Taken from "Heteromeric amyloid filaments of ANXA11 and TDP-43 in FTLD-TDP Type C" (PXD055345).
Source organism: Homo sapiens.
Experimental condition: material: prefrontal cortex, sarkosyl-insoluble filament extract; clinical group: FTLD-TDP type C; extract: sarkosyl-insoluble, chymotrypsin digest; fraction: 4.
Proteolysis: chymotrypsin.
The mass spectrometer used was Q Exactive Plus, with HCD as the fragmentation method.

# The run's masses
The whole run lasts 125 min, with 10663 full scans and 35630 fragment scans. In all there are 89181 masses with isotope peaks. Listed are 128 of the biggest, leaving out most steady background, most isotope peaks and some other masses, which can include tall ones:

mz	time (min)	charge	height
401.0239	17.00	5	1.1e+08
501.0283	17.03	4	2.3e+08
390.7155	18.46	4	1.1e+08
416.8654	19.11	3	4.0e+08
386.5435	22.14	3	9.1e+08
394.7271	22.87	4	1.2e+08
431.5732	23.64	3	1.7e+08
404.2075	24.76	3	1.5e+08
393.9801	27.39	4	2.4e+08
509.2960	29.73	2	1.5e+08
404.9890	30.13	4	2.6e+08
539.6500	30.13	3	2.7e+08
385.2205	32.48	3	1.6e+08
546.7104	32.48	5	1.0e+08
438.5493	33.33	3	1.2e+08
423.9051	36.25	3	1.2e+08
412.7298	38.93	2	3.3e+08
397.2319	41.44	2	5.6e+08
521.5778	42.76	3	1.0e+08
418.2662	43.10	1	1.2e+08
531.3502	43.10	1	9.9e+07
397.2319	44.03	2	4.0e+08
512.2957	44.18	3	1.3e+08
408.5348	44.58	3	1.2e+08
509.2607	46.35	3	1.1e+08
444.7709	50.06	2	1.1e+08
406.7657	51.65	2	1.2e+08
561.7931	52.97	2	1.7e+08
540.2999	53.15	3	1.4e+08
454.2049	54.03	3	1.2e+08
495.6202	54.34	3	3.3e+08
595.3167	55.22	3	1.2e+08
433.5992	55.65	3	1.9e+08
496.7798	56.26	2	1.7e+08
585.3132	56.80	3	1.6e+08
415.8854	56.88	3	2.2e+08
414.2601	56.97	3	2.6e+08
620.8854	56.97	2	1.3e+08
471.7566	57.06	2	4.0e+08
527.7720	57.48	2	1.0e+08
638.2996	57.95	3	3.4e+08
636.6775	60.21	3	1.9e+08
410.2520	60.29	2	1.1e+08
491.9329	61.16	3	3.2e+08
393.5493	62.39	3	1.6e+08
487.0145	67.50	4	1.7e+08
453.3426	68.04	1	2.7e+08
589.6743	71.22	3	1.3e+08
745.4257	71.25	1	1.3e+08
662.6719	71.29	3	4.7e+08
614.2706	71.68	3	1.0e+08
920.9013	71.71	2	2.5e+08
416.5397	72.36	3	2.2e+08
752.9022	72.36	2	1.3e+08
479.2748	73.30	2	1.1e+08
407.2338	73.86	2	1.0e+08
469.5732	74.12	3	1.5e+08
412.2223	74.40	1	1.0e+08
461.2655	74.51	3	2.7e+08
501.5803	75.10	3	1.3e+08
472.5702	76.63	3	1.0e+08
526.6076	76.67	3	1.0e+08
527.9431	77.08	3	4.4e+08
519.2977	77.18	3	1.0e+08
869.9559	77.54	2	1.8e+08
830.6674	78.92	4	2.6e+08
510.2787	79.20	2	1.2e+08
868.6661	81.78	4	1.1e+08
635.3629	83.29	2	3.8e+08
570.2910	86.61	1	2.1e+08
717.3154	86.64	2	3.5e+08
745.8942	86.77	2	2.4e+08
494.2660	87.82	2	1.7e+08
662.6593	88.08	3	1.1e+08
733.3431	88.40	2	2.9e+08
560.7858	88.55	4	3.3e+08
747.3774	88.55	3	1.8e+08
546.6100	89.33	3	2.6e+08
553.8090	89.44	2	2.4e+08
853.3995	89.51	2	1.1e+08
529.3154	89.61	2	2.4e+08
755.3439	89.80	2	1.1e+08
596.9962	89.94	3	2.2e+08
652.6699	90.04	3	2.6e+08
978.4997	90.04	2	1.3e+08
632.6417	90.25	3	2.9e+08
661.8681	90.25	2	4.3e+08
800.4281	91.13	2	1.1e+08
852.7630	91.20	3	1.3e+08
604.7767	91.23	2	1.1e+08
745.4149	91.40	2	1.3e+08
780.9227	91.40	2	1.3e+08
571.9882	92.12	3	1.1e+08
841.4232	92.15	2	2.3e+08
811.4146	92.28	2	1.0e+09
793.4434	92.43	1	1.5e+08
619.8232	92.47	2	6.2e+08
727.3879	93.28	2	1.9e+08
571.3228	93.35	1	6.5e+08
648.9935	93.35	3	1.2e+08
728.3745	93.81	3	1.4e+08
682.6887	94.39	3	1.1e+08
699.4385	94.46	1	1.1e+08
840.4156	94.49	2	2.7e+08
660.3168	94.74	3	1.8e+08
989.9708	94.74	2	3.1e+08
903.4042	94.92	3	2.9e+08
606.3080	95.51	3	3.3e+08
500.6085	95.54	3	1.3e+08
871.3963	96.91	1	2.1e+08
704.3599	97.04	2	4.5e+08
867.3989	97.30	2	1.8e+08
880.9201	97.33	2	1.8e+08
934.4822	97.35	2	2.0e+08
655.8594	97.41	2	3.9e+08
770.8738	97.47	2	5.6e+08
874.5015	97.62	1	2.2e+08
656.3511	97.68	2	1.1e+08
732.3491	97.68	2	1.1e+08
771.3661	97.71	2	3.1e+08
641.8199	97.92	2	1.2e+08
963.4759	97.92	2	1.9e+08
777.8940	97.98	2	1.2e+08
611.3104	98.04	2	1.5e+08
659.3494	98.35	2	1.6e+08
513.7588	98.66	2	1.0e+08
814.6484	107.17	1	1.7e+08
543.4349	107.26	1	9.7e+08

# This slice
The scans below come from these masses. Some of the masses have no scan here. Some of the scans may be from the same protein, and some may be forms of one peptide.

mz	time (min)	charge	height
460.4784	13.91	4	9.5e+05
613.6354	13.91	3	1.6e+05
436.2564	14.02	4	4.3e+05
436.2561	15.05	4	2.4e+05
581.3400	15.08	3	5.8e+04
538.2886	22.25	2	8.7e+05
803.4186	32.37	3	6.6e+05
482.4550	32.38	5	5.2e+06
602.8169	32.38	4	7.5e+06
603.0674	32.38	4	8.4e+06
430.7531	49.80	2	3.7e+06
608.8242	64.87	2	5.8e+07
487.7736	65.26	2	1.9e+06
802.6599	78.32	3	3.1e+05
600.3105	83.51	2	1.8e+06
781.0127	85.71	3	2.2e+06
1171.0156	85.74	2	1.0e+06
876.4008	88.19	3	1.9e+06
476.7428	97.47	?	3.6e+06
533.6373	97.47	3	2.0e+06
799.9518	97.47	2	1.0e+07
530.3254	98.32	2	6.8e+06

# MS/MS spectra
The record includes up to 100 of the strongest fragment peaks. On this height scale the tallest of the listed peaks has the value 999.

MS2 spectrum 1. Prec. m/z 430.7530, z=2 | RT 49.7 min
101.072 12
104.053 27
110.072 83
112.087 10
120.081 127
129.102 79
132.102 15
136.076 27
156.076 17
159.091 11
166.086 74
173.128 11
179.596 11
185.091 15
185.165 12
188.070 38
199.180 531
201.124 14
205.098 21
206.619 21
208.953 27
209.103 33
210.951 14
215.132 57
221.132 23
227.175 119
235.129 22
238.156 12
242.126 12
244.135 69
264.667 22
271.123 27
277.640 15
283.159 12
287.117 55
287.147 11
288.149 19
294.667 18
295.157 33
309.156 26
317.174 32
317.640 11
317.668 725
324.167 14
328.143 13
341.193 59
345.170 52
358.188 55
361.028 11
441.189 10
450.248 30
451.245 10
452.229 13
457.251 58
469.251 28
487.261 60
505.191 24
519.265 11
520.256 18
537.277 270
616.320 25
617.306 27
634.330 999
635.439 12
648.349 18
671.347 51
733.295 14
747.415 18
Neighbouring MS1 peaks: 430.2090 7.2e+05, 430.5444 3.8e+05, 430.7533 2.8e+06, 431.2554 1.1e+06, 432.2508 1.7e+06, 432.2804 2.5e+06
Fragment matches: 101.072: Imm-Q | 112.087: Imm-R-NH3 | 120.081: Imm-F | 166.086: y1 | 185.091: PS internal | 199.180: a2 | 227.175: b2 | 309.156: y5-NH3 2+ | 317.668: y5 2+ | 341.193: PSR internal | 450.248: y3 | 469.251: PSRQ internal | 519.265: y4-H2O | 520.256: y4-NH3 | 537.277: y4 | 616.320: y5-H2O | 617.306: y5-NH3 | 634.330: y5 | 747.415: y6
Ranking: {"LLPSRQF": "99%"}
Source protein: Small ribosomal subunit protein uS8 (RPS15A, P62244)

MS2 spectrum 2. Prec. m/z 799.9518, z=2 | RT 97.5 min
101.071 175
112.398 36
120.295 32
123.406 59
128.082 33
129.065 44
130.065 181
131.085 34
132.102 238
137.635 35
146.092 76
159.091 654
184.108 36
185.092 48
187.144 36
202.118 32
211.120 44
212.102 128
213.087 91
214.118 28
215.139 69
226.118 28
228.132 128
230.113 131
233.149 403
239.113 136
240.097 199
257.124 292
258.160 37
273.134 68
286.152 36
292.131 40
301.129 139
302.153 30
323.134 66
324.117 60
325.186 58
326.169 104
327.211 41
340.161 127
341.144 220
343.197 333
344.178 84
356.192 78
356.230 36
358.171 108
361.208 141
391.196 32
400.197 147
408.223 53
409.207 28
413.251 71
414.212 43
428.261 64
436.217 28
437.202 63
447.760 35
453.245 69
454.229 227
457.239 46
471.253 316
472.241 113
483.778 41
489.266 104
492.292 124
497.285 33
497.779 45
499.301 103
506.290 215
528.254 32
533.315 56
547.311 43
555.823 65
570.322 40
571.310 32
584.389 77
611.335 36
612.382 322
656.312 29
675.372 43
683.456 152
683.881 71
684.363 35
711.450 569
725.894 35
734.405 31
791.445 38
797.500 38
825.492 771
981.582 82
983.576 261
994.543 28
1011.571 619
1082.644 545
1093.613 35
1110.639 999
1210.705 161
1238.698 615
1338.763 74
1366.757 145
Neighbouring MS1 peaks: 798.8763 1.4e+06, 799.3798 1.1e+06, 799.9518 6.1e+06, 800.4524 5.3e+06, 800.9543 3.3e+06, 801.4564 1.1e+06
Fragment matches: 101.071: Imm-Q | 132.102: y1 | 159.091: Imm-W | 202.118: QT-CO internal | 211.120: b2-NH3 | 212.102: QT-H2O internal | 214.118: VN internal | 215.139: y2-H2O | 228.132: VQ internal | 230.113: QT internal | 233.149: y2 | 257.124: QQ internal | 273.134: NW-CO internal | 301.129: NW internal | 327.211: b3 | 340.161: QQT-H2O internal | 343.197: y3-H2O | 344.178: y3-NH3 | 356.192: VQQ internal | 356.230: b7 2+ | 358.171: QQT internal | 361.208: y3 | 400.197: VNW internal | 413.251: b8 2+ | 414.212: WVQ internal | 428.261: b4 | 457.239: VQQT internal | 471.253: y4-H2O | 472.241: y4-NH3 | 489.266: y4 | 497.285: b9-H2O 2+ | 497.779: b9-NH3 2+ | 499.301: b5 | 506.290: b9 2+ | 528.254: NWVQ internal | 547.311: b10-NH3 2+ | 555.823: b10 2+ | 570.322: y5-H2O | 571.310: y5-NH3 | 584.389: a6 | 611.335: b11-NH3 2+ | 612.382: b6 | 675.372: b12-NH3 2+ | 683.456: a7 | 683.881: b12 2+ | 711.450: b7 | 725.894: b13-NH3 2+ | 734.405: b13 2+ | 791.445: precursor-NH3 2+ | 797.500: a8 | 825.492: b8 | 983.576: a9 | 994.543: b9-NH3 | 1011.571: b9 | 1082.644: a10 | 1093.613: b10-NH3 | 1110.639: b10 | 1210.705: a11 | 1238.698: b11 | 1338.763: a12 | 1366.757: b12
Ranking: {"ARVTALVNWVQQTL": "99%"}
Source protein: Chymotrypsinogen A (P00766, Bos taurus), a common contaminant

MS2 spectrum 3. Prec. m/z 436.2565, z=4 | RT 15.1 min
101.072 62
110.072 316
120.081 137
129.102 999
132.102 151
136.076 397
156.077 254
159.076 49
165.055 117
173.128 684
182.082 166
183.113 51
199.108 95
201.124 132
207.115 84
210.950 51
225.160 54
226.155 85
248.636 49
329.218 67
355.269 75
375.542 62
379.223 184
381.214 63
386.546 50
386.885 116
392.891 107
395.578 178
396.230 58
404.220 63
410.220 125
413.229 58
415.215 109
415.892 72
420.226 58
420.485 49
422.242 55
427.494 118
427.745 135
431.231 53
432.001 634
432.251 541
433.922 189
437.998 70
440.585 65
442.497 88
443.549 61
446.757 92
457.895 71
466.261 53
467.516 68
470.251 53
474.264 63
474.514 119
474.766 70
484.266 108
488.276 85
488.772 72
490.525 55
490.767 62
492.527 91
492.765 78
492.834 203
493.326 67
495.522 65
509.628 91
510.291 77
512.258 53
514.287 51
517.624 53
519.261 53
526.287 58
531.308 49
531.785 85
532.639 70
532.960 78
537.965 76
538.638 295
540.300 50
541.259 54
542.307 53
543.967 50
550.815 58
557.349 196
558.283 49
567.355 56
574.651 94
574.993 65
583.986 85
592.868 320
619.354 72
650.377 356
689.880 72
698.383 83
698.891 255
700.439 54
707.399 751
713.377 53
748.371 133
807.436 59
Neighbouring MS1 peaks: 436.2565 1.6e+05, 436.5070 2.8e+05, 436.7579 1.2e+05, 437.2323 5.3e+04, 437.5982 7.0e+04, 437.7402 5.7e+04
Fragment matches: 101.072: Imm-Q | 132.102: y1 | 199.108: b2-NH3 | 329.218: b3 | 395.578: y10 3+ | 432.001: precursor-NH3 4+ | 432.251: precursor-NH3 4+ 13C | 433.922: y11 3+ | 492.834: y8 2+ | 509.628: y13 3+ | 538.638: y14 3+ | 541.259: b5-NH3 | 557.349: y9 2+ | 558.283: b5 | 592.868: y10 2+ | 650.377: y11 2+ | 698.383: y12-H2O 2+ | 698.891: y12-NH3 2+ | 700.439: y6 | 707.399: y12 2+
Ranking: {"KSINN(deam)AEKRGKRQVL": "95%", "KSIN(deam)NAEKRGKRQVL": "5%"}
Too few site-determining ions to place the modification firmly.
Source protein: Small ribosomal subunit protein uS8 (RPS15A, P62244)

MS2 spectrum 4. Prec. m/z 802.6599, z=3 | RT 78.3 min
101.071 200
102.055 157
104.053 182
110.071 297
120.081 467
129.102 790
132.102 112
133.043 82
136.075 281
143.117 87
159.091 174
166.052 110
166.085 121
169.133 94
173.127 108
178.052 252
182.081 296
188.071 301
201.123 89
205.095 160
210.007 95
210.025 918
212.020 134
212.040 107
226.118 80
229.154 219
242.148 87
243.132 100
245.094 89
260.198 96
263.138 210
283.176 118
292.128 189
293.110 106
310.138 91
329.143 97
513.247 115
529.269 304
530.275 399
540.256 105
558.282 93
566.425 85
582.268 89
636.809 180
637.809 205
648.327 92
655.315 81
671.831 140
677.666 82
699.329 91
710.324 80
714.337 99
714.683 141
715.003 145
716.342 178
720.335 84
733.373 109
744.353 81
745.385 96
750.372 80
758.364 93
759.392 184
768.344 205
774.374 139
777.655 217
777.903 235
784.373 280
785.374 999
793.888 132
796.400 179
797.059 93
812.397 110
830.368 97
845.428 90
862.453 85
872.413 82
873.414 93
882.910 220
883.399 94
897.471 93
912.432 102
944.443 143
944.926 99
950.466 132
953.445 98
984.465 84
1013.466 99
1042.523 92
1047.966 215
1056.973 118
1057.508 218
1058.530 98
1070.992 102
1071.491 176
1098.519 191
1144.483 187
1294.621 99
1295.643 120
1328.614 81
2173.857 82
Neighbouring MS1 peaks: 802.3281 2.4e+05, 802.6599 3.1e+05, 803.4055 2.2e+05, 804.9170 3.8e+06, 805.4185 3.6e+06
Fragment matches: -
Ranking: unidentified

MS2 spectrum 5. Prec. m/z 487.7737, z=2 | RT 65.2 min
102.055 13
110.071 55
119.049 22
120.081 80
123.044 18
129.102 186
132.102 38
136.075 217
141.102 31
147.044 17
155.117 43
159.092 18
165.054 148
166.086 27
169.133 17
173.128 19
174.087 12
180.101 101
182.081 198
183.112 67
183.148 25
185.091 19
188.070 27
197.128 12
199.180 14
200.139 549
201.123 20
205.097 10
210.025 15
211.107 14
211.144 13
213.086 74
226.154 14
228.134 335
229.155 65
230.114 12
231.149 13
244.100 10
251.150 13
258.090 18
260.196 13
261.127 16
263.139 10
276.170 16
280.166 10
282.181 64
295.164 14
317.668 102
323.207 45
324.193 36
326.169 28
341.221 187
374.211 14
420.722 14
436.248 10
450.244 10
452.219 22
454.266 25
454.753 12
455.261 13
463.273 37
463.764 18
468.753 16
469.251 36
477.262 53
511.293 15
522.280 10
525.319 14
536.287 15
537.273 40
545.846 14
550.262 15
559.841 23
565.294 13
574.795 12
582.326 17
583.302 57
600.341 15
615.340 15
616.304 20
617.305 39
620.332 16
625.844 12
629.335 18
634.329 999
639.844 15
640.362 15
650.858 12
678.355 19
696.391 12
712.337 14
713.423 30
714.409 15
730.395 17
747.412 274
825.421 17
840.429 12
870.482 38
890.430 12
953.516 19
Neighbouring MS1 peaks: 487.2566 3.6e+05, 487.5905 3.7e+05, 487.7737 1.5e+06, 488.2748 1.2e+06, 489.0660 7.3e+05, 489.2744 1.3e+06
Compared with scan 1, this peptide measures about 114.04 Da heavier. The peaks in common include scan 1's y1, y3, y4, y5, y5 2+ and y6. Shifted by that mass: that scan's b2 to 341.221 (b3 here).
Fragment matches: 120.081: Imm-F | 166.086: y1 | 183.148: LP-CO internal | 185.091: PS internal | 200.139: a2 | 211.107: b2-NH3 | 211.144: LP internal | 228.134: b2 | 317.668: y5 2+ | 323.207: b3-H2O | 324.193: b3-NH3 | 341.221: b3 | 374.211: y6 2+ | 450.244: y3 | 469.251: PSRQ internal | 537.273: y4 | 617.305: y5-NH3 | 634.329: y5 | 730.395: y6-NH3 | 747.412: y6
Ranking: {"NLLPSRQF": "99%"}
Source protein: Small ribosomal subunit protein uS8 (RPS15A, P62244)

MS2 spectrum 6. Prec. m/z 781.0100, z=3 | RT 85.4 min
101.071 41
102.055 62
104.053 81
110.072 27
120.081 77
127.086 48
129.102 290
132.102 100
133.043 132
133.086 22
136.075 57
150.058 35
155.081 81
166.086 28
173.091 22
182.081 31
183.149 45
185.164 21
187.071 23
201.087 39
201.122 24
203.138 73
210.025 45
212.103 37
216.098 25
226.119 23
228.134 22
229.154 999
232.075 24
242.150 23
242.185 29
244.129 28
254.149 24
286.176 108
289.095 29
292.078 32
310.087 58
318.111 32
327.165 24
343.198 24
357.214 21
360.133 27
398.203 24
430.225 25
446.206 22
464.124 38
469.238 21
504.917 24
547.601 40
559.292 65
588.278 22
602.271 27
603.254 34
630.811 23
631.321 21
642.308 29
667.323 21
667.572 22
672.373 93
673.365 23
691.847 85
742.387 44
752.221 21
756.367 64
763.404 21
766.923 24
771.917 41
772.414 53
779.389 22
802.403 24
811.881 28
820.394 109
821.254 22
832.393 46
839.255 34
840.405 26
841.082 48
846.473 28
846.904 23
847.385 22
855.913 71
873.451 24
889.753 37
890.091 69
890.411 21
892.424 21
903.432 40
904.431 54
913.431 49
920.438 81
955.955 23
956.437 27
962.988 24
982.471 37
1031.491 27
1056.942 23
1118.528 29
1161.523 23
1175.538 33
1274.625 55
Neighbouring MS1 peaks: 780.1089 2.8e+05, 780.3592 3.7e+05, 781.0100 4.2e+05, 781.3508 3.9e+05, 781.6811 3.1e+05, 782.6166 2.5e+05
Fragment matches: 104.053: Imm-M | 132.102: y1 | 133.043: Imm-C(cam) | 212.103: GGP internal | 216.098: GAS internal | 226.119: SGV-H2O internal | 229.154: y2 | 242.185: b2 | 244.129: SGV internal | 286.176: y3 | 289.095: C(cam)AG internal | 318.111: DAM internal | 343.198: y4 | 357.214: b3 | 360.133: C(cam)AGA internal | 430.225: y5 | 446.206: KDAM internal | 464.124: C(cam)MGD internal | 559.292: b5 | 588.278: b12 2+ | 602.271: y7 | 672.373: b6 | 832.393: b7 | 903.432: b8 | 1031.491: b10 | 1056.942: b22 2+ | 1118.528: b11 | 1175.538: b12 | 1274.625: b13
Ranking: {"IKDAMIC(cam)AGASGVSSC(cam)MGDSGGPL": "99%"}
Source protein: Chymotrypsinogen A (P00766, Bos taurus), a common contaminant

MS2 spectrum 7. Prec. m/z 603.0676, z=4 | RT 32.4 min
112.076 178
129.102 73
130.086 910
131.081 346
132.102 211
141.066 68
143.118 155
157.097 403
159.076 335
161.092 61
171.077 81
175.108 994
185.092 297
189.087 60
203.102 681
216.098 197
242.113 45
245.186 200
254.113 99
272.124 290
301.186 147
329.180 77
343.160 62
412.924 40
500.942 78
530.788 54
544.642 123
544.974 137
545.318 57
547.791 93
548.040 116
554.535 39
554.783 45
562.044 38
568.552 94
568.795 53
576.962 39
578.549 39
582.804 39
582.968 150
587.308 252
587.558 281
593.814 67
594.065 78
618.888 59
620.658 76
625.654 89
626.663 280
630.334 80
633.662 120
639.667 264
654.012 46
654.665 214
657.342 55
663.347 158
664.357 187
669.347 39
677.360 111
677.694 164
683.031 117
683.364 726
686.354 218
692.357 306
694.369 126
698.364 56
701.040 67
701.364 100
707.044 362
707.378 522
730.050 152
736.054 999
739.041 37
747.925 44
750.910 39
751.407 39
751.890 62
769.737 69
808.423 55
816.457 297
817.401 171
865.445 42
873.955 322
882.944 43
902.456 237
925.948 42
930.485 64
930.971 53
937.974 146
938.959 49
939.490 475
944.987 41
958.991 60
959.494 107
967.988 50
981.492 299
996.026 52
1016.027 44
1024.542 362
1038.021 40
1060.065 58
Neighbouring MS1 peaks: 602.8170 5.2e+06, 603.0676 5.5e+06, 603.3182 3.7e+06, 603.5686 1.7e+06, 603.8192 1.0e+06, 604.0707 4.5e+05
Fragment matches: 131.081: SA-CO internal | 132.102: y1 | 141.066: SA-H2O internal | 159.076: SA internal | 161.092: TS-CO internal | 171.077: TS-H2O internal | 175.108: a2 | 185.092: b2-H2O | 189.087: TS internal | 203.102: b2 | 216.098: SAG internal | 245.186: y2 | 272.124: b3-H2O | 329.180: SAGI internal | 343.160: b4-H2O | 412.924: y11 3+ | 544.642: y14 3+ | 544.974: y14 3+ 13C | 618.888: y11 2+ | 626.663: y16 3+ | 664.357: y17 3+ | 683.364: y18 3+ | 707.044: y19 3+ | 707.378: y19 3+ 13C | 736.054: y20 3+ | 747.925: y13 2+ | 769.737: y21 3+ | 816.457: y14 2+ | 930.485: y16-H2O 2+ | 930.971: y16-NH3 2+ | 939.490: y16 2+ | 996.026: y17 2+ | 1016.027: y18-NH3 2+ | 1024.542: y18 2+ | 1060.065: y19 2+
Ranking: {"TTSAGIMDHEEARRKHTGGKIL picked at isotope +1": "99%"}
Source protein: Small ribosomal subunit protein uS8 (RPS15A, P62244)

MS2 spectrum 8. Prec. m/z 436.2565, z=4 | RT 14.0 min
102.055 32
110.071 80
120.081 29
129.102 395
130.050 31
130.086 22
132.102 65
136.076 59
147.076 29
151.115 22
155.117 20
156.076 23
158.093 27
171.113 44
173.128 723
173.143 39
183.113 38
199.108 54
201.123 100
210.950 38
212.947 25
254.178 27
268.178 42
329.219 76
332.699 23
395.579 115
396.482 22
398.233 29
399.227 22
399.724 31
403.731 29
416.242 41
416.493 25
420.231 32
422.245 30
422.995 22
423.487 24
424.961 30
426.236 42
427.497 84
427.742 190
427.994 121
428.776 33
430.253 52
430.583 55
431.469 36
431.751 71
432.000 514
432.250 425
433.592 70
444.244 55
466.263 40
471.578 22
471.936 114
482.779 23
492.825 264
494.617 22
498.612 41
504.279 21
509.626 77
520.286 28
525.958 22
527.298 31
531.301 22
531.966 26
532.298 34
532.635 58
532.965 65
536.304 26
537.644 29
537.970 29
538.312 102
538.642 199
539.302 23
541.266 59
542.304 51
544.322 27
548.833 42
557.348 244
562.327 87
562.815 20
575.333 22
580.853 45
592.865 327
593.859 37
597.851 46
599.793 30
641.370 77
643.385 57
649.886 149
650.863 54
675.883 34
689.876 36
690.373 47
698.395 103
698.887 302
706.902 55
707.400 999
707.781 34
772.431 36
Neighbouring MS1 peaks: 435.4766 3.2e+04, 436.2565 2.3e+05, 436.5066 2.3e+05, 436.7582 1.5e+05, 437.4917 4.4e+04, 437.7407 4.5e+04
Same precursor as scan 3. A modification may sit on another residue here, which would move the fragments between the two sites. Recurring here: scan 3's y1, y8 2+, y9 2+, y10 2+, y10 3+, y12 2+, y13 3+ and y14 3+.
Fragment matches: 102.055: Imm-E | 132.102: y1 | 173.128: SI-CO internal | 183.113: SI-H2O internal | 199.108: b2-NH3 | 201.123: SI internal | 329.219: b3 | 395.579: y10 3+ | 426.236: b4-H2O | 428.776: y7 2+ | 431.751: precursor-H2O 4+ | 432.000: precursor-NH3 4+ | 432.250: precursor-NH3 4+ 13C | 433.592: y11 3+ | 444.244: b4 | 471.936: y12 3+ | 492.825: y8 2+ | 509.626: y13 3+ | 537.644: b14 3+ | 538.642: y14 3+ | 541.266: b5-NH3 | 548.833: y9-NH3 2+ | 557.348: y9 2+ | 592.865: y10 2+ | 641.370: y11-NH3 2+ | 649.886: y11 2+ | 698.395: y12-H2O 2+ | 698.887: y12-NH3 2+ | 707.400: y12 2+
Ranking: {"KSIN(deam)NAEKRGKRQVL": "98%"}
Source protein: Small ribosomal subunit protein uS8 (RPS15A, P62244)

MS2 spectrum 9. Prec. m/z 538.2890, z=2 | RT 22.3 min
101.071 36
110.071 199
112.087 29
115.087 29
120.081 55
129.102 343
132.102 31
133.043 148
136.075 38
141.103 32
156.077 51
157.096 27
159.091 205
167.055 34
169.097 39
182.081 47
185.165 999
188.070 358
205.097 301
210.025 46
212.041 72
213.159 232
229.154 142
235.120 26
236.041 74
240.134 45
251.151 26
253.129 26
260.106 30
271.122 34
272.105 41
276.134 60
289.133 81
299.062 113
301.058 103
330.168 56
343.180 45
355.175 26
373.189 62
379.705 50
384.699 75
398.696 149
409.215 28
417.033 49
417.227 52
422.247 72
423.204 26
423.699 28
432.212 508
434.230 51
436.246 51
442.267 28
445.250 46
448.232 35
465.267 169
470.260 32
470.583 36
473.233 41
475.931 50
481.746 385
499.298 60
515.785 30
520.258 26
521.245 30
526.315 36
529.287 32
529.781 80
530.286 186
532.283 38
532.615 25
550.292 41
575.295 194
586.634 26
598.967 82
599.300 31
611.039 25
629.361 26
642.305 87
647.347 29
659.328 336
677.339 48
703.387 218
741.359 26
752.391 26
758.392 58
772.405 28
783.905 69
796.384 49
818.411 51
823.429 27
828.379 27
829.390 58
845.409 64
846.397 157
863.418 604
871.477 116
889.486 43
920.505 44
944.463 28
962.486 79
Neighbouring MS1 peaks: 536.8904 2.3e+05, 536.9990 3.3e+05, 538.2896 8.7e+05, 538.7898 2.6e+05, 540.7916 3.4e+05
Fragment matches: 133.043: Imm-C(cam) | 159.091: Imm-W | 185.165: a2 | 205.097: y1 | 213.159: b2 | 260.106: VC(cam) internal | 276.134: y2 | 289.133: C(cam)K internal | 355.175: b3-H2O | 373.189: b3 | 417.227: C(cam)KK internal | 423.699: y7-NH3 2+ | 432.212: y7 2+ | 436.246: b8 2+ | 473.233: y8-NH3 2+ | 481.746: y8 2+ | 529.287: precursor-H2O 2+ | 529.781: precursor-NH3 2+ | 575.295: y5 | 703.387: y6 | 846.397: y7-NH3 | 863.418: y7 | 871.477: b8 | 962.486: y8
Ranking: {"LVC(cam)KKNGAW": "99%"}
Source protein: Chymotrypsinogen A (P00766, Bos taurus), a common contaminant

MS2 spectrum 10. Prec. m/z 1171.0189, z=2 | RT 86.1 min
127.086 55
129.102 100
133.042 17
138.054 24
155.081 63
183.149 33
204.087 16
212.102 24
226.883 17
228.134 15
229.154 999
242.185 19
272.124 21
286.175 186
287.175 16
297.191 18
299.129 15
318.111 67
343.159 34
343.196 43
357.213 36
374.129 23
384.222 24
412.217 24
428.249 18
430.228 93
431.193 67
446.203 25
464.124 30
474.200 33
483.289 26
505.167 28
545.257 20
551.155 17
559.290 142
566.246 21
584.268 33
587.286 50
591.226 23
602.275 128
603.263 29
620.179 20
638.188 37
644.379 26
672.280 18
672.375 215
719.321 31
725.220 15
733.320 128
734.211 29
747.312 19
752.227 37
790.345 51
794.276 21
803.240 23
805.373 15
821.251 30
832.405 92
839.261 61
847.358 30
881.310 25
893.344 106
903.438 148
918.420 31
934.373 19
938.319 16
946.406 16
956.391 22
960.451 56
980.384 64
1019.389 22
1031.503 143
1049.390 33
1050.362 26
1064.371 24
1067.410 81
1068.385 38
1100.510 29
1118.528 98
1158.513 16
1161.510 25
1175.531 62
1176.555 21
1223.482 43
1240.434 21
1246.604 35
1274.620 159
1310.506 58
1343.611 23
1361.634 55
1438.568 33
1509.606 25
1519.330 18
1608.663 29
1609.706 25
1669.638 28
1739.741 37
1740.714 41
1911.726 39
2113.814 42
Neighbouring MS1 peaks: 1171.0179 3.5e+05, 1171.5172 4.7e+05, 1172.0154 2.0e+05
The same neutral mass as scan 6, in a different charge state. Recurring here: scan 6's b10, b11, b13, y2, y3, y4, y5 and y7.
Fragment matches: 127.086: GP-CO internal | 133.042: Imm-C(cam) | 155.081: GP internal | 212.102: GGP internal | 229.154: y2 | 242.185: b2 | 286.175: y3 | 318.111: DAM internal | 343.196: y4 | 357.213: b3 | 412.217: y5-H2O | 428.249: b4 | 430.228: y5 | 431.193: DAMI internal | 446.203: KDAM internal | 464.124: C(cam)MGD internal | 545.257: y6 | 559.290: b5 | 584.268: y7-H2O | 602.275: y7 | 644.379: a6 | 672.375: b6 | 733.320: y8 | 832.405: b7 | 893.344: y9 | 903.438: b8 | 956.391: b19 2+ | 960.451: b9 | 980.384: y10 | 1031.503: b10 | 1049.390: y11-H2O | 1067.410: y11 | 1100.510: b11-H2O | 1118.528: b11 | 1158.513: b12-NH3 | 1223.482: y13 | 1274.620: b13 | 1361.634: b14 | 1438.568: y16 | 1509.606: y17 | 1669.638: y18 | 1739.741: b17
Ranking: {"IKDAMIC(cam)AGASGVSSC(cam)MGDSGGPL": "99%"}
Source protein: Chymotrypsinogen A (P00766, Bos taurus), a common contaminant

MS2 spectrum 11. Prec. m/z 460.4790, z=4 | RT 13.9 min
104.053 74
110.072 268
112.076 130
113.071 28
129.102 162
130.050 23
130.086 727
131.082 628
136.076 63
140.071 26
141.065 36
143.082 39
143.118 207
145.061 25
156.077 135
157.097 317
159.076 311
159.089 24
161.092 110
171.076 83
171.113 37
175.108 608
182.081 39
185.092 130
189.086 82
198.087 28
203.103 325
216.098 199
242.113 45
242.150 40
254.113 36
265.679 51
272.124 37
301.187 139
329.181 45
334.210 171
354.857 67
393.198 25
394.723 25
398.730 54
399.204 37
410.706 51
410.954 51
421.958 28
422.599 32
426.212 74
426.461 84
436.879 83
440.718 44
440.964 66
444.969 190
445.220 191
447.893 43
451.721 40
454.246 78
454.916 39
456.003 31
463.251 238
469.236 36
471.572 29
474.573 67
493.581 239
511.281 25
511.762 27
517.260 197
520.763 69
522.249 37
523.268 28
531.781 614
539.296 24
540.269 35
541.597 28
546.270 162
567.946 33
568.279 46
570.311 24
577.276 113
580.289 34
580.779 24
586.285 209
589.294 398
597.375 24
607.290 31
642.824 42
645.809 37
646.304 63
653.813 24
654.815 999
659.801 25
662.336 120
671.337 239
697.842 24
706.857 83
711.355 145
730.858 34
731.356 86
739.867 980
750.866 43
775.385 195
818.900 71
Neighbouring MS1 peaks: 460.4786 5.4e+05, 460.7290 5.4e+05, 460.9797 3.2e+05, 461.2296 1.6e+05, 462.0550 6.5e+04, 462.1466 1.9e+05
Fragment matches: 104.053: Imm-M | 110.072: Imm-H | 131.082: SA-CO internal | 141.065: SA-H2O internal | 143.118: GI-CO internal | 156.077: y1 | 159.076: SA internal | 161.092: TS-CO internal | 171.076: TS-H2O internal | 171.113: GI internal | 175.108: a2 | 185.092: b2-H2O | 189.086: TS internal | 198.087: SAG-H2O internal | 203.103: b2 | 216.098: SAG internal | 242.150: AGI internal | 272.124: b3-H2O | 329.181: SAGI internal | 334.210: y5 2+ | 354.857: y8 3+ | 393.198: y9 3+ | 398.730: y6 2+ | 436.879: y10 3+ | 454.246: y7-H2O 2+ | 463.251: y7 2+ | 474.573: y11 3+ | 493.581: y12 3+ | 517.260: y13 3+ | 523.268: y8-NH3 2+ | 531.781: y8 2+ | 546.270: y14 3+ | 580.289: y9-H2O 2+ | 580.779: y9-NH3 2+ | 589.294: y9 2+ | 645.809: y10-H2O 2+ | 646.304: y10-NH3 2+ | 654.815: y10 2+ | 711.355: y11 2+ | 730.858: y12-H2O 2+ | 731.356: y12-NH3 2+ | 739.867: y12 2+ | 775.385: y13 2+ | 818.900: y14 2+
Ranking: {"TTSAGIMDHEEARRKH": "99%"}
Source protein: Small ribosomal subunit protein uS8 (RPS15A, P62244)

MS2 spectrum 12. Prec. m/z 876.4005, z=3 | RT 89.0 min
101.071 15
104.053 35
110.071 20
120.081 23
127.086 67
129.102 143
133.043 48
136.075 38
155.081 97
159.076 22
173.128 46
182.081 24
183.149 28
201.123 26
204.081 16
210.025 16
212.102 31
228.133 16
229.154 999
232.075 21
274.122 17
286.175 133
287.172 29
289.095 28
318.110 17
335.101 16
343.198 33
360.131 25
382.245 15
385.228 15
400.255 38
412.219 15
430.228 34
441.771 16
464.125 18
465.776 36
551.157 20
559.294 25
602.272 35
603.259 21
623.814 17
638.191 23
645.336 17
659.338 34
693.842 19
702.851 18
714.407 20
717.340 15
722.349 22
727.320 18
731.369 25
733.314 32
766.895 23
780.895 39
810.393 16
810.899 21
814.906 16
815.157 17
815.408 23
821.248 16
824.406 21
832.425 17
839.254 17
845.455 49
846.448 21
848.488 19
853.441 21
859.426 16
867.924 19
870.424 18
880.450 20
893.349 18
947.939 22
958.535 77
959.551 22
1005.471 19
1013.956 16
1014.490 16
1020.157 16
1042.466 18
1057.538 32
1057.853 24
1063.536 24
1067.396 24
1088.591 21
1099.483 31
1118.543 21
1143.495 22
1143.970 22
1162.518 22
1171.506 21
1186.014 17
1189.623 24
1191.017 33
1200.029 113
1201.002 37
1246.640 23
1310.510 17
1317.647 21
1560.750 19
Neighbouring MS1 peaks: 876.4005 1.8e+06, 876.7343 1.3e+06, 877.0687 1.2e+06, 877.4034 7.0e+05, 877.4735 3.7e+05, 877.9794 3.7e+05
Relative to scan 10, the neutral mass is about 286.16 Da heavier. Recurring here: that scan's y2, y3, y4, y5, y7, y8, y9 and y11. Moved by the same mass, divided by the ion's charge: that scan's b4 to 714.407 (b7 here), b5 to 845.455 (b8 here), b6 to 958.535 (b9 here), b10 to 1317.647 (b13 here), b19 2+ to 1099.483 (b22 2+ here).
Fragment matches: 104.053: Imm-M | 127.086: GP-CO internal | 133.043: Imm-C(cam) | 155.081: GP internal | 159.076: b2 | 204.081: C(cam)A-CO internal | 212.102: GGP internal | 229.154: y2 | 232.075: C(cam)A internal | 274.122: IC(cam) internal | 286.175: y3 | 287.172: b3 | 289.095: C(cam)AG internal | 318.110: DAM internal | 335.101: SSC(cam) internal | 343.198: y4 | 360.131: C(cam)AGA internal | 382.245: b4-H2O | 400.255: b4 | 412.219: y5-H2O | 430.228: y5 | 464.125: C(cam)MGD internal | 602.272: y7 | 623.814: b12 2+ | 659.338: b13 2+ | 693.842: b14-H2O 2+ | 702.851: b14 2+ | 714.407: b7 | 722.349: b15-H2O 2+ | 731.369: b15 2+ | 733.314: y8 | 780.895: b16 2+ | 815.408: b17-H2O 2+ | 824.406: b17 2+ | 845.455: b8 | 859.426: b18-NH3 2+ | 867.924: b18 2+ | 893.349: y9 | 947.939: b19 2+ | 958.535: b9 | 1067.396: y11 | 1099.483: b22 2+ | 1162.518: b24-H2O 2+ | 1171.506: b24 2+ | 1189.623: b11 | 1191.017: b25-H2O 2+ | 1200.029: b25 2+ | 1246.640: b12 | 1310.510: y14 | 1317.647: b13
Ranking: {"GTKIKDAMIC(cam)AGASGVSSC(cam)MGDSGGPL": "99%"}
Source protein: Chymotrypsinogen A (P00766, Bos taurus), a common contaminant

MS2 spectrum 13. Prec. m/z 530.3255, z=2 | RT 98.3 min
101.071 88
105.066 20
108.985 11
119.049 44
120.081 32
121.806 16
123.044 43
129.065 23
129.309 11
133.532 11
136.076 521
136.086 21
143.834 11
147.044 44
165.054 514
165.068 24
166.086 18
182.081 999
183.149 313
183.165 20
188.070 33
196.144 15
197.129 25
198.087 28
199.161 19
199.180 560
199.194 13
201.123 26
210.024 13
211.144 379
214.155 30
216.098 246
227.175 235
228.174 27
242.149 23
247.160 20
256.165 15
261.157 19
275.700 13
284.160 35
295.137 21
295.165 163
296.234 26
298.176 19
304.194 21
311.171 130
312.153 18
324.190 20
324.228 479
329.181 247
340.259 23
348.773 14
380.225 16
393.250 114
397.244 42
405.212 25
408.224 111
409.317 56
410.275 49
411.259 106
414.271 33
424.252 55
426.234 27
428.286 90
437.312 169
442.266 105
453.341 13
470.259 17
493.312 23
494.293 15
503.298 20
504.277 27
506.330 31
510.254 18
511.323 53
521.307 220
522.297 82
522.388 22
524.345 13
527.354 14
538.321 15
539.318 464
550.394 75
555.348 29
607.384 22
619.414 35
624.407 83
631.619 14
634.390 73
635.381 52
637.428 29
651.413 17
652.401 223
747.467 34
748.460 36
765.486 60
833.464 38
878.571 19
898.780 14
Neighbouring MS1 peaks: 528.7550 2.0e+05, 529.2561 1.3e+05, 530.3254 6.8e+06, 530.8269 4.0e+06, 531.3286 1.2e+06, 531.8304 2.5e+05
Fragment matches: 101.071: Imm-Q | 136.076: Imm-Y | 182.081: y1 | 183.149: LP-CO internal | 198.087: SQ-H2O internal | 199.180: a2 | 201.123: LS internal | 211.144: LP internal | 216.098: SQ internal | 227.175: b2 | 295.165: y2 | 296.234: a3 | 324.228: b3 | 405.212: y3-H2O | 409.317: a4 | 411.259: PILS internal | 437.312: b4 | 442.266: ILSQ internal | 510.254: y4 | 550.394: b5 | 619.414: b6-H2O | 637.428: b6 | 748.460: b7-NH3 | 765.486: b7 | 878.571: b8
Ranking: {"LLPILSQIY": "95%"}
Source protein: ATP-dependent RNA helicase DDX3X (DDX3X, O00571) (or a close relative)
Probable second peptide in the scan: LQSPIILLY/2 at m/z 530.33, with 242.149: b2 | 329.181: b3 | 426.234: b4 | 539.318: b5 | 652.401: b6

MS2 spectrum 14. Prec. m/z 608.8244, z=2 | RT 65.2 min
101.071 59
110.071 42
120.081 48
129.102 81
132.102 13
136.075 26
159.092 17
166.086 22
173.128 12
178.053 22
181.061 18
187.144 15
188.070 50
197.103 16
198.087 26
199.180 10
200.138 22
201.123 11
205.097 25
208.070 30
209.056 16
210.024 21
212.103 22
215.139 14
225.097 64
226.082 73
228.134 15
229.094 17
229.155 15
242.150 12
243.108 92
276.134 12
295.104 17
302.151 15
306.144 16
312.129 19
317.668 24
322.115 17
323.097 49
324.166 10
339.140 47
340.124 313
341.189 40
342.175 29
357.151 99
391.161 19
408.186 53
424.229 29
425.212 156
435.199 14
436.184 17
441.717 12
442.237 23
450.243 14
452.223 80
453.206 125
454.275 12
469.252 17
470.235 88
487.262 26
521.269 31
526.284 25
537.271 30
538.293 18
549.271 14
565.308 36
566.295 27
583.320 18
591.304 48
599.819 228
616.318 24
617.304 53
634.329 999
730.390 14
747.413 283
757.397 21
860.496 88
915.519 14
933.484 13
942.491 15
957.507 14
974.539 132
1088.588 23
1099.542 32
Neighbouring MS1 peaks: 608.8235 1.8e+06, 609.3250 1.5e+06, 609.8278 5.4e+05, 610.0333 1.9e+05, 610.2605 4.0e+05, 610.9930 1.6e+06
Relative to scan 5, this peptide measures about 242.10 Da heavier. Shared peaks include scan 5's y1, y3, y4, y5, y5 2+ and y6. Moved by the same mass: scan 5's b2 to 470.235 (b4 here), b3 to 583.320 (b5 here).
Fragment matches: 101.071: a1 | 120.081: Imm-F | 166.086: y1 | 200.138: NL-CO internal | 225.097: b2-H2O | 226.082: b2-NH3 | 228.134: NL internal | 229.094: NN internal | 243.108: b2 | 276.134: y2-H2O | 317.668: y5 2+ | 339.140: b3-H2O | 340.124: b3-NH3 | 341.189: PSR internal | 342.175: NNL internal | 357.151: b3 | 442.237: a4 | 450.243: y3 | 452.223: b4-H2O | 453.206: b4-NH3 | 454.275: LPSR internal | 469.252: PSRQ internal | 470.235: b4 | 526.284: b9 2+ | 537.271: y4 | 565.308: b5-H2O | 566.295: b5-NH3 | 583.320: b5 | 599.819: precursor-H2O 2+ | 616.318: y5-H2O | 617.304: y5-NH3 | 634.329: y5 | 730.390: y6-NH3 | 747.413: y6 | 860.496: y7 | 957.507: y8-NH3 | 974.539: y8 | 1088.588: y9
Ranking: {"QNNLLPSRQF": "99%"}
Source protein: Small ribosomal subunit protein uS8 (RPS15A, P62244)

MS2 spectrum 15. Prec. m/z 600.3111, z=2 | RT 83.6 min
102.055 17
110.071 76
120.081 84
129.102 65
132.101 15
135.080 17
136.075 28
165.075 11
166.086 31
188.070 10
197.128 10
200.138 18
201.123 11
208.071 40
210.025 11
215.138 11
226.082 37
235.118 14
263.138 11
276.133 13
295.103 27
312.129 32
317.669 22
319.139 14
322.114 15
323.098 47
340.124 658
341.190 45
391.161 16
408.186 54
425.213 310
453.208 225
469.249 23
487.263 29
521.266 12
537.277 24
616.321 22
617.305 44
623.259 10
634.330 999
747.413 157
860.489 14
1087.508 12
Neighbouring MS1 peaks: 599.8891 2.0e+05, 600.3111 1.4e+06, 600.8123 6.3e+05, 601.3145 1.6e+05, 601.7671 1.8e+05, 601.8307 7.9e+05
Against scan 14, the neutral mass is about 17.03 Da lighter. Shared peaks include scan 14's y1, y4, y5, y5 2+, y6 and y7. Shifted by that mass: that scan's b2 to 226.082, b3 to 340.124, b4 to 453.208.
Fragment matches: 120.081: Imm-F | 166.086: y1 | 208.071: b2-H2O | 226.082: b2 | 276.133: y2-H2O | 312.129: a3 | 317.669: y5 2+ | 322.114: b3-H2O | 323.098: b3-NH3 | 340.124: b3 | 341.190: PSR internal | 425.213: a4 | 453.208: b4 | 469.249: PSRQ internal | 537.277: y4 | 616.321: y5-H2O | 617.305: y5-NH3 | 634.330: y5 | 747.413: y6 | 860.489: y7
Ranking: {"(pyro)-QNNLLPSRQF": "99%"}
Source protein: Small ribosomal subunit protein uS8 (RPS15A, P62244)

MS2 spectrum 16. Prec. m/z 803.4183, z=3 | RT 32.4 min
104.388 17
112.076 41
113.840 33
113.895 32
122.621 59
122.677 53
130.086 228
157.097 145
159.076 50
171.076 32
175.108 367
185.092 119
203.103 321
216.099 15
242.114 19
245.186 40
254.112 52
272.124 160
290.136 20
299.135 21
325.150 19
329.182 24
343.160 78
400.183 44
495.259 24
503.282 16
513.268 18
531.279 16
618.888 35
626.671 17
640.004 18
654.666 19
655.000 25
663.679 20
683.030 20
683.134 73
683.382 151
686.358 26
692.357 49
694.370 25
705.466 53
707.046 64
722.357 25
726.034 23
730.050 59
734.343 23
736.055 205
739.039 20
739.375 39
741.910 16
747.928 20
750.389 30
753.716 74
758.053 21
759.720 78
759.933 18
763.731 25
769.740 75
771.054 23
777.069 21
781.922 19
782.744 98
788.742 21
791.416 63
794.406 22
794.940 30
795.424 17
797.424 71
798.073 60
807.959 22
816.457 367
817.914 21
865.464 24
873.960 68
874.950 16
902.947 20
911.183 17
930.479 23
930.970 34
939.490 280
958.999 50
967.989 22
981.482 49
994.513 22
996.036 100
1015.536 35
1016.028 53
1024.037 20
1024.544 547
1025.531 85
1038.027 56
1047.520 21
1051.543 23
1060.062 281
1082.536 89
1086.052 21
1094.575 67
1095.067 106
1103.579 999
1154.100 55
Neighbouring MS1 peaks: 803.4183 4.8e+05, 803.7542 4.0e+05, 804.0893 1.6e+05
Relative to scan 11, the neutral mass is about 569.35 Da heavier. The peaks in common include that scan's b2. Moved by the same mass, divided by the ion's charge: scan 11's y5 2+ to 618.888 (y11 2+ here), y7 2+ to 747.928 (y13 2+ here), y8 2+ to 816.457 (y14 2+ here), y10 2+ to 939.490 (y16 2+ here), y11 2+ to 996.036 (y17 2+ here).
Fragment matches: 159.076: SA internal | 175.108: a2 | 185.092: b2-H2O | 203.103: b2 | 216.099: SAG internal | 245.186: y2 | 272.124: b3-H2O | 290.136: b3 | 329.182: SAGI internal | 343.160: b4-H2O | 400.183: b5-H2O | 503.282: a6 | 513.268: b6-H2O | 531.279: b6 | 618.888: y11 2+ | 707.046: y19 3+ | 736.055: y20 3+ | 747.928: y13 2+ | 769.740: y21 3+ | 797.424: precursor-H2O 3+ | 816.457: y14 2+ | 865.464: y15-NH3 2+ | 930.479: y16-H2O 2+ | 930.970: y16-NH3 2+ | 939.490: y16 2+ | 996.036: y17 2+ | 1015.536: y18-H2O 2+ | 1016.028: y18-NH3 2+ | 1024.544: y18 2+ | 1051.543: y19-NH3 2+ | 1060.062: y19 2+ | 1082.536: b20 2+ | 1094.575: y20-H2O 2+ | 1095.067: y20-NH3 2+ | 1103.579: y20 2+ | 1154.100: y21 2+
Ranking: {"TTSAGIMDHEEARRKHTGGKIL": "99%"}
Source protein: Small ribosomal subunit protein uS8 (RPS15A, P62244)

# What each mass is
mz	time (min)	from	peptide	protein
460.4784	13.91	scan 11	TTSAGIMDHEEARRKH	RPS15A
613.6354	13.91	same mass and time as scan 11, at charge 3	TTSAGIMDHEEARRKH	RPS15A
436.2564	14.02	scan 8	KSIN(deam)NAEKRGKRQVL	RPS15A
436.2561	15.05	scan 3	KSINN(deam)AEKRGKRQVL (site uncertain)	RPS15A
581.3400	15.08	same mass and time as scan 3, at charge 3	KSINN(deam)AEKRGKRQVL (site uncertain)	RPS15A
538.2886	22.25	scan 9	LVC(cam)KKNGAW	Chymotrypsinogen A (P00766) of Bos taurus, a contaminant
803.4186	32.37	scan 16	TTSAGIMDHEEARRKHTGGKIL	RPS15A
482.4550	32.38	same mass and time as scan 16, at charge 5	TTSAGIMDHEEARRKHTGGKIL	RPS15A
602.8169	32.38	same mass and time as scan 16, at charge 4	TTSAGIMDHEEARRKHTGGKIL	RPS15A
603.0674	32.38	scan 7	TTSAGIMDHEEARRKHTGGKIL picked at isotope +1	RPS15A
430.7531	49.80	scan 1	LLPSRQF	RPS15A
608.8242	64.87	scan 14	QNNLLPSRQF	RPS15A
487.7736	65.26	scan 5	NLLPSRQF	RPS15A
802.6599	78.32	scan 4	unknown	-
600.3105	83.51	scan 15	(pyro)-QNNLLPSRQF	RPS15A
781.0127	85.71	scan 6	IKDAMIC(cam)AGASGVSSC(cam)MGDSGGPL	Chymotrypsinogen A (P00766) of Bos taurus, a contaminant
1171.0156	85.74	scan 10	IKDAMIC(cam)AGASGVSSC(cam)MGDSGGPL	Chymotrypsinogen A (P00766) of Bos taurus, a contaminant
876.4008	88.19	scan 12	GTKIKDAMIC(cam)AGASGVSSC(cam)MGDSGGPL	Chymotrypsinogen A (P00766) of Bos taurus, a contaminant
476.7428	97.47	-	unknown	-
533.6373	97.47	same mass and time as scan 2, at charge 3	ARVTALVNWVQQTL	Chymotrypsinogen A (P00766) of Bos taurus, a contaminant
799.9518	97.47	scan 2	ARVTALVNWVQQTL	Chymotrypsinogen A (P00766) of Bos taurus, a contaminant
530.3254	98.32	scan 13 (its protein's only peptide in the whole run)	LLPILSQIY	DDX3X (or a close relative) (rests on one peptide)

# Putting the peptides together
- Scans 1, 3, 5, 7, 8, 11, 14, 15 and 16: 6 peptides of Small ribosomal subunit protein uS8 (RPS15A, P62244). These scans cover residues 12-26, 90-99 and 105-126 of its 130 residues.
- Scans 2, 6, 9, 10 and 12: 4 peptides of Chymotrypsinogen A (P00766, Bos taurus), a common contaminant. These scans cover residues 173-207 and 229-242 of its 245 residues.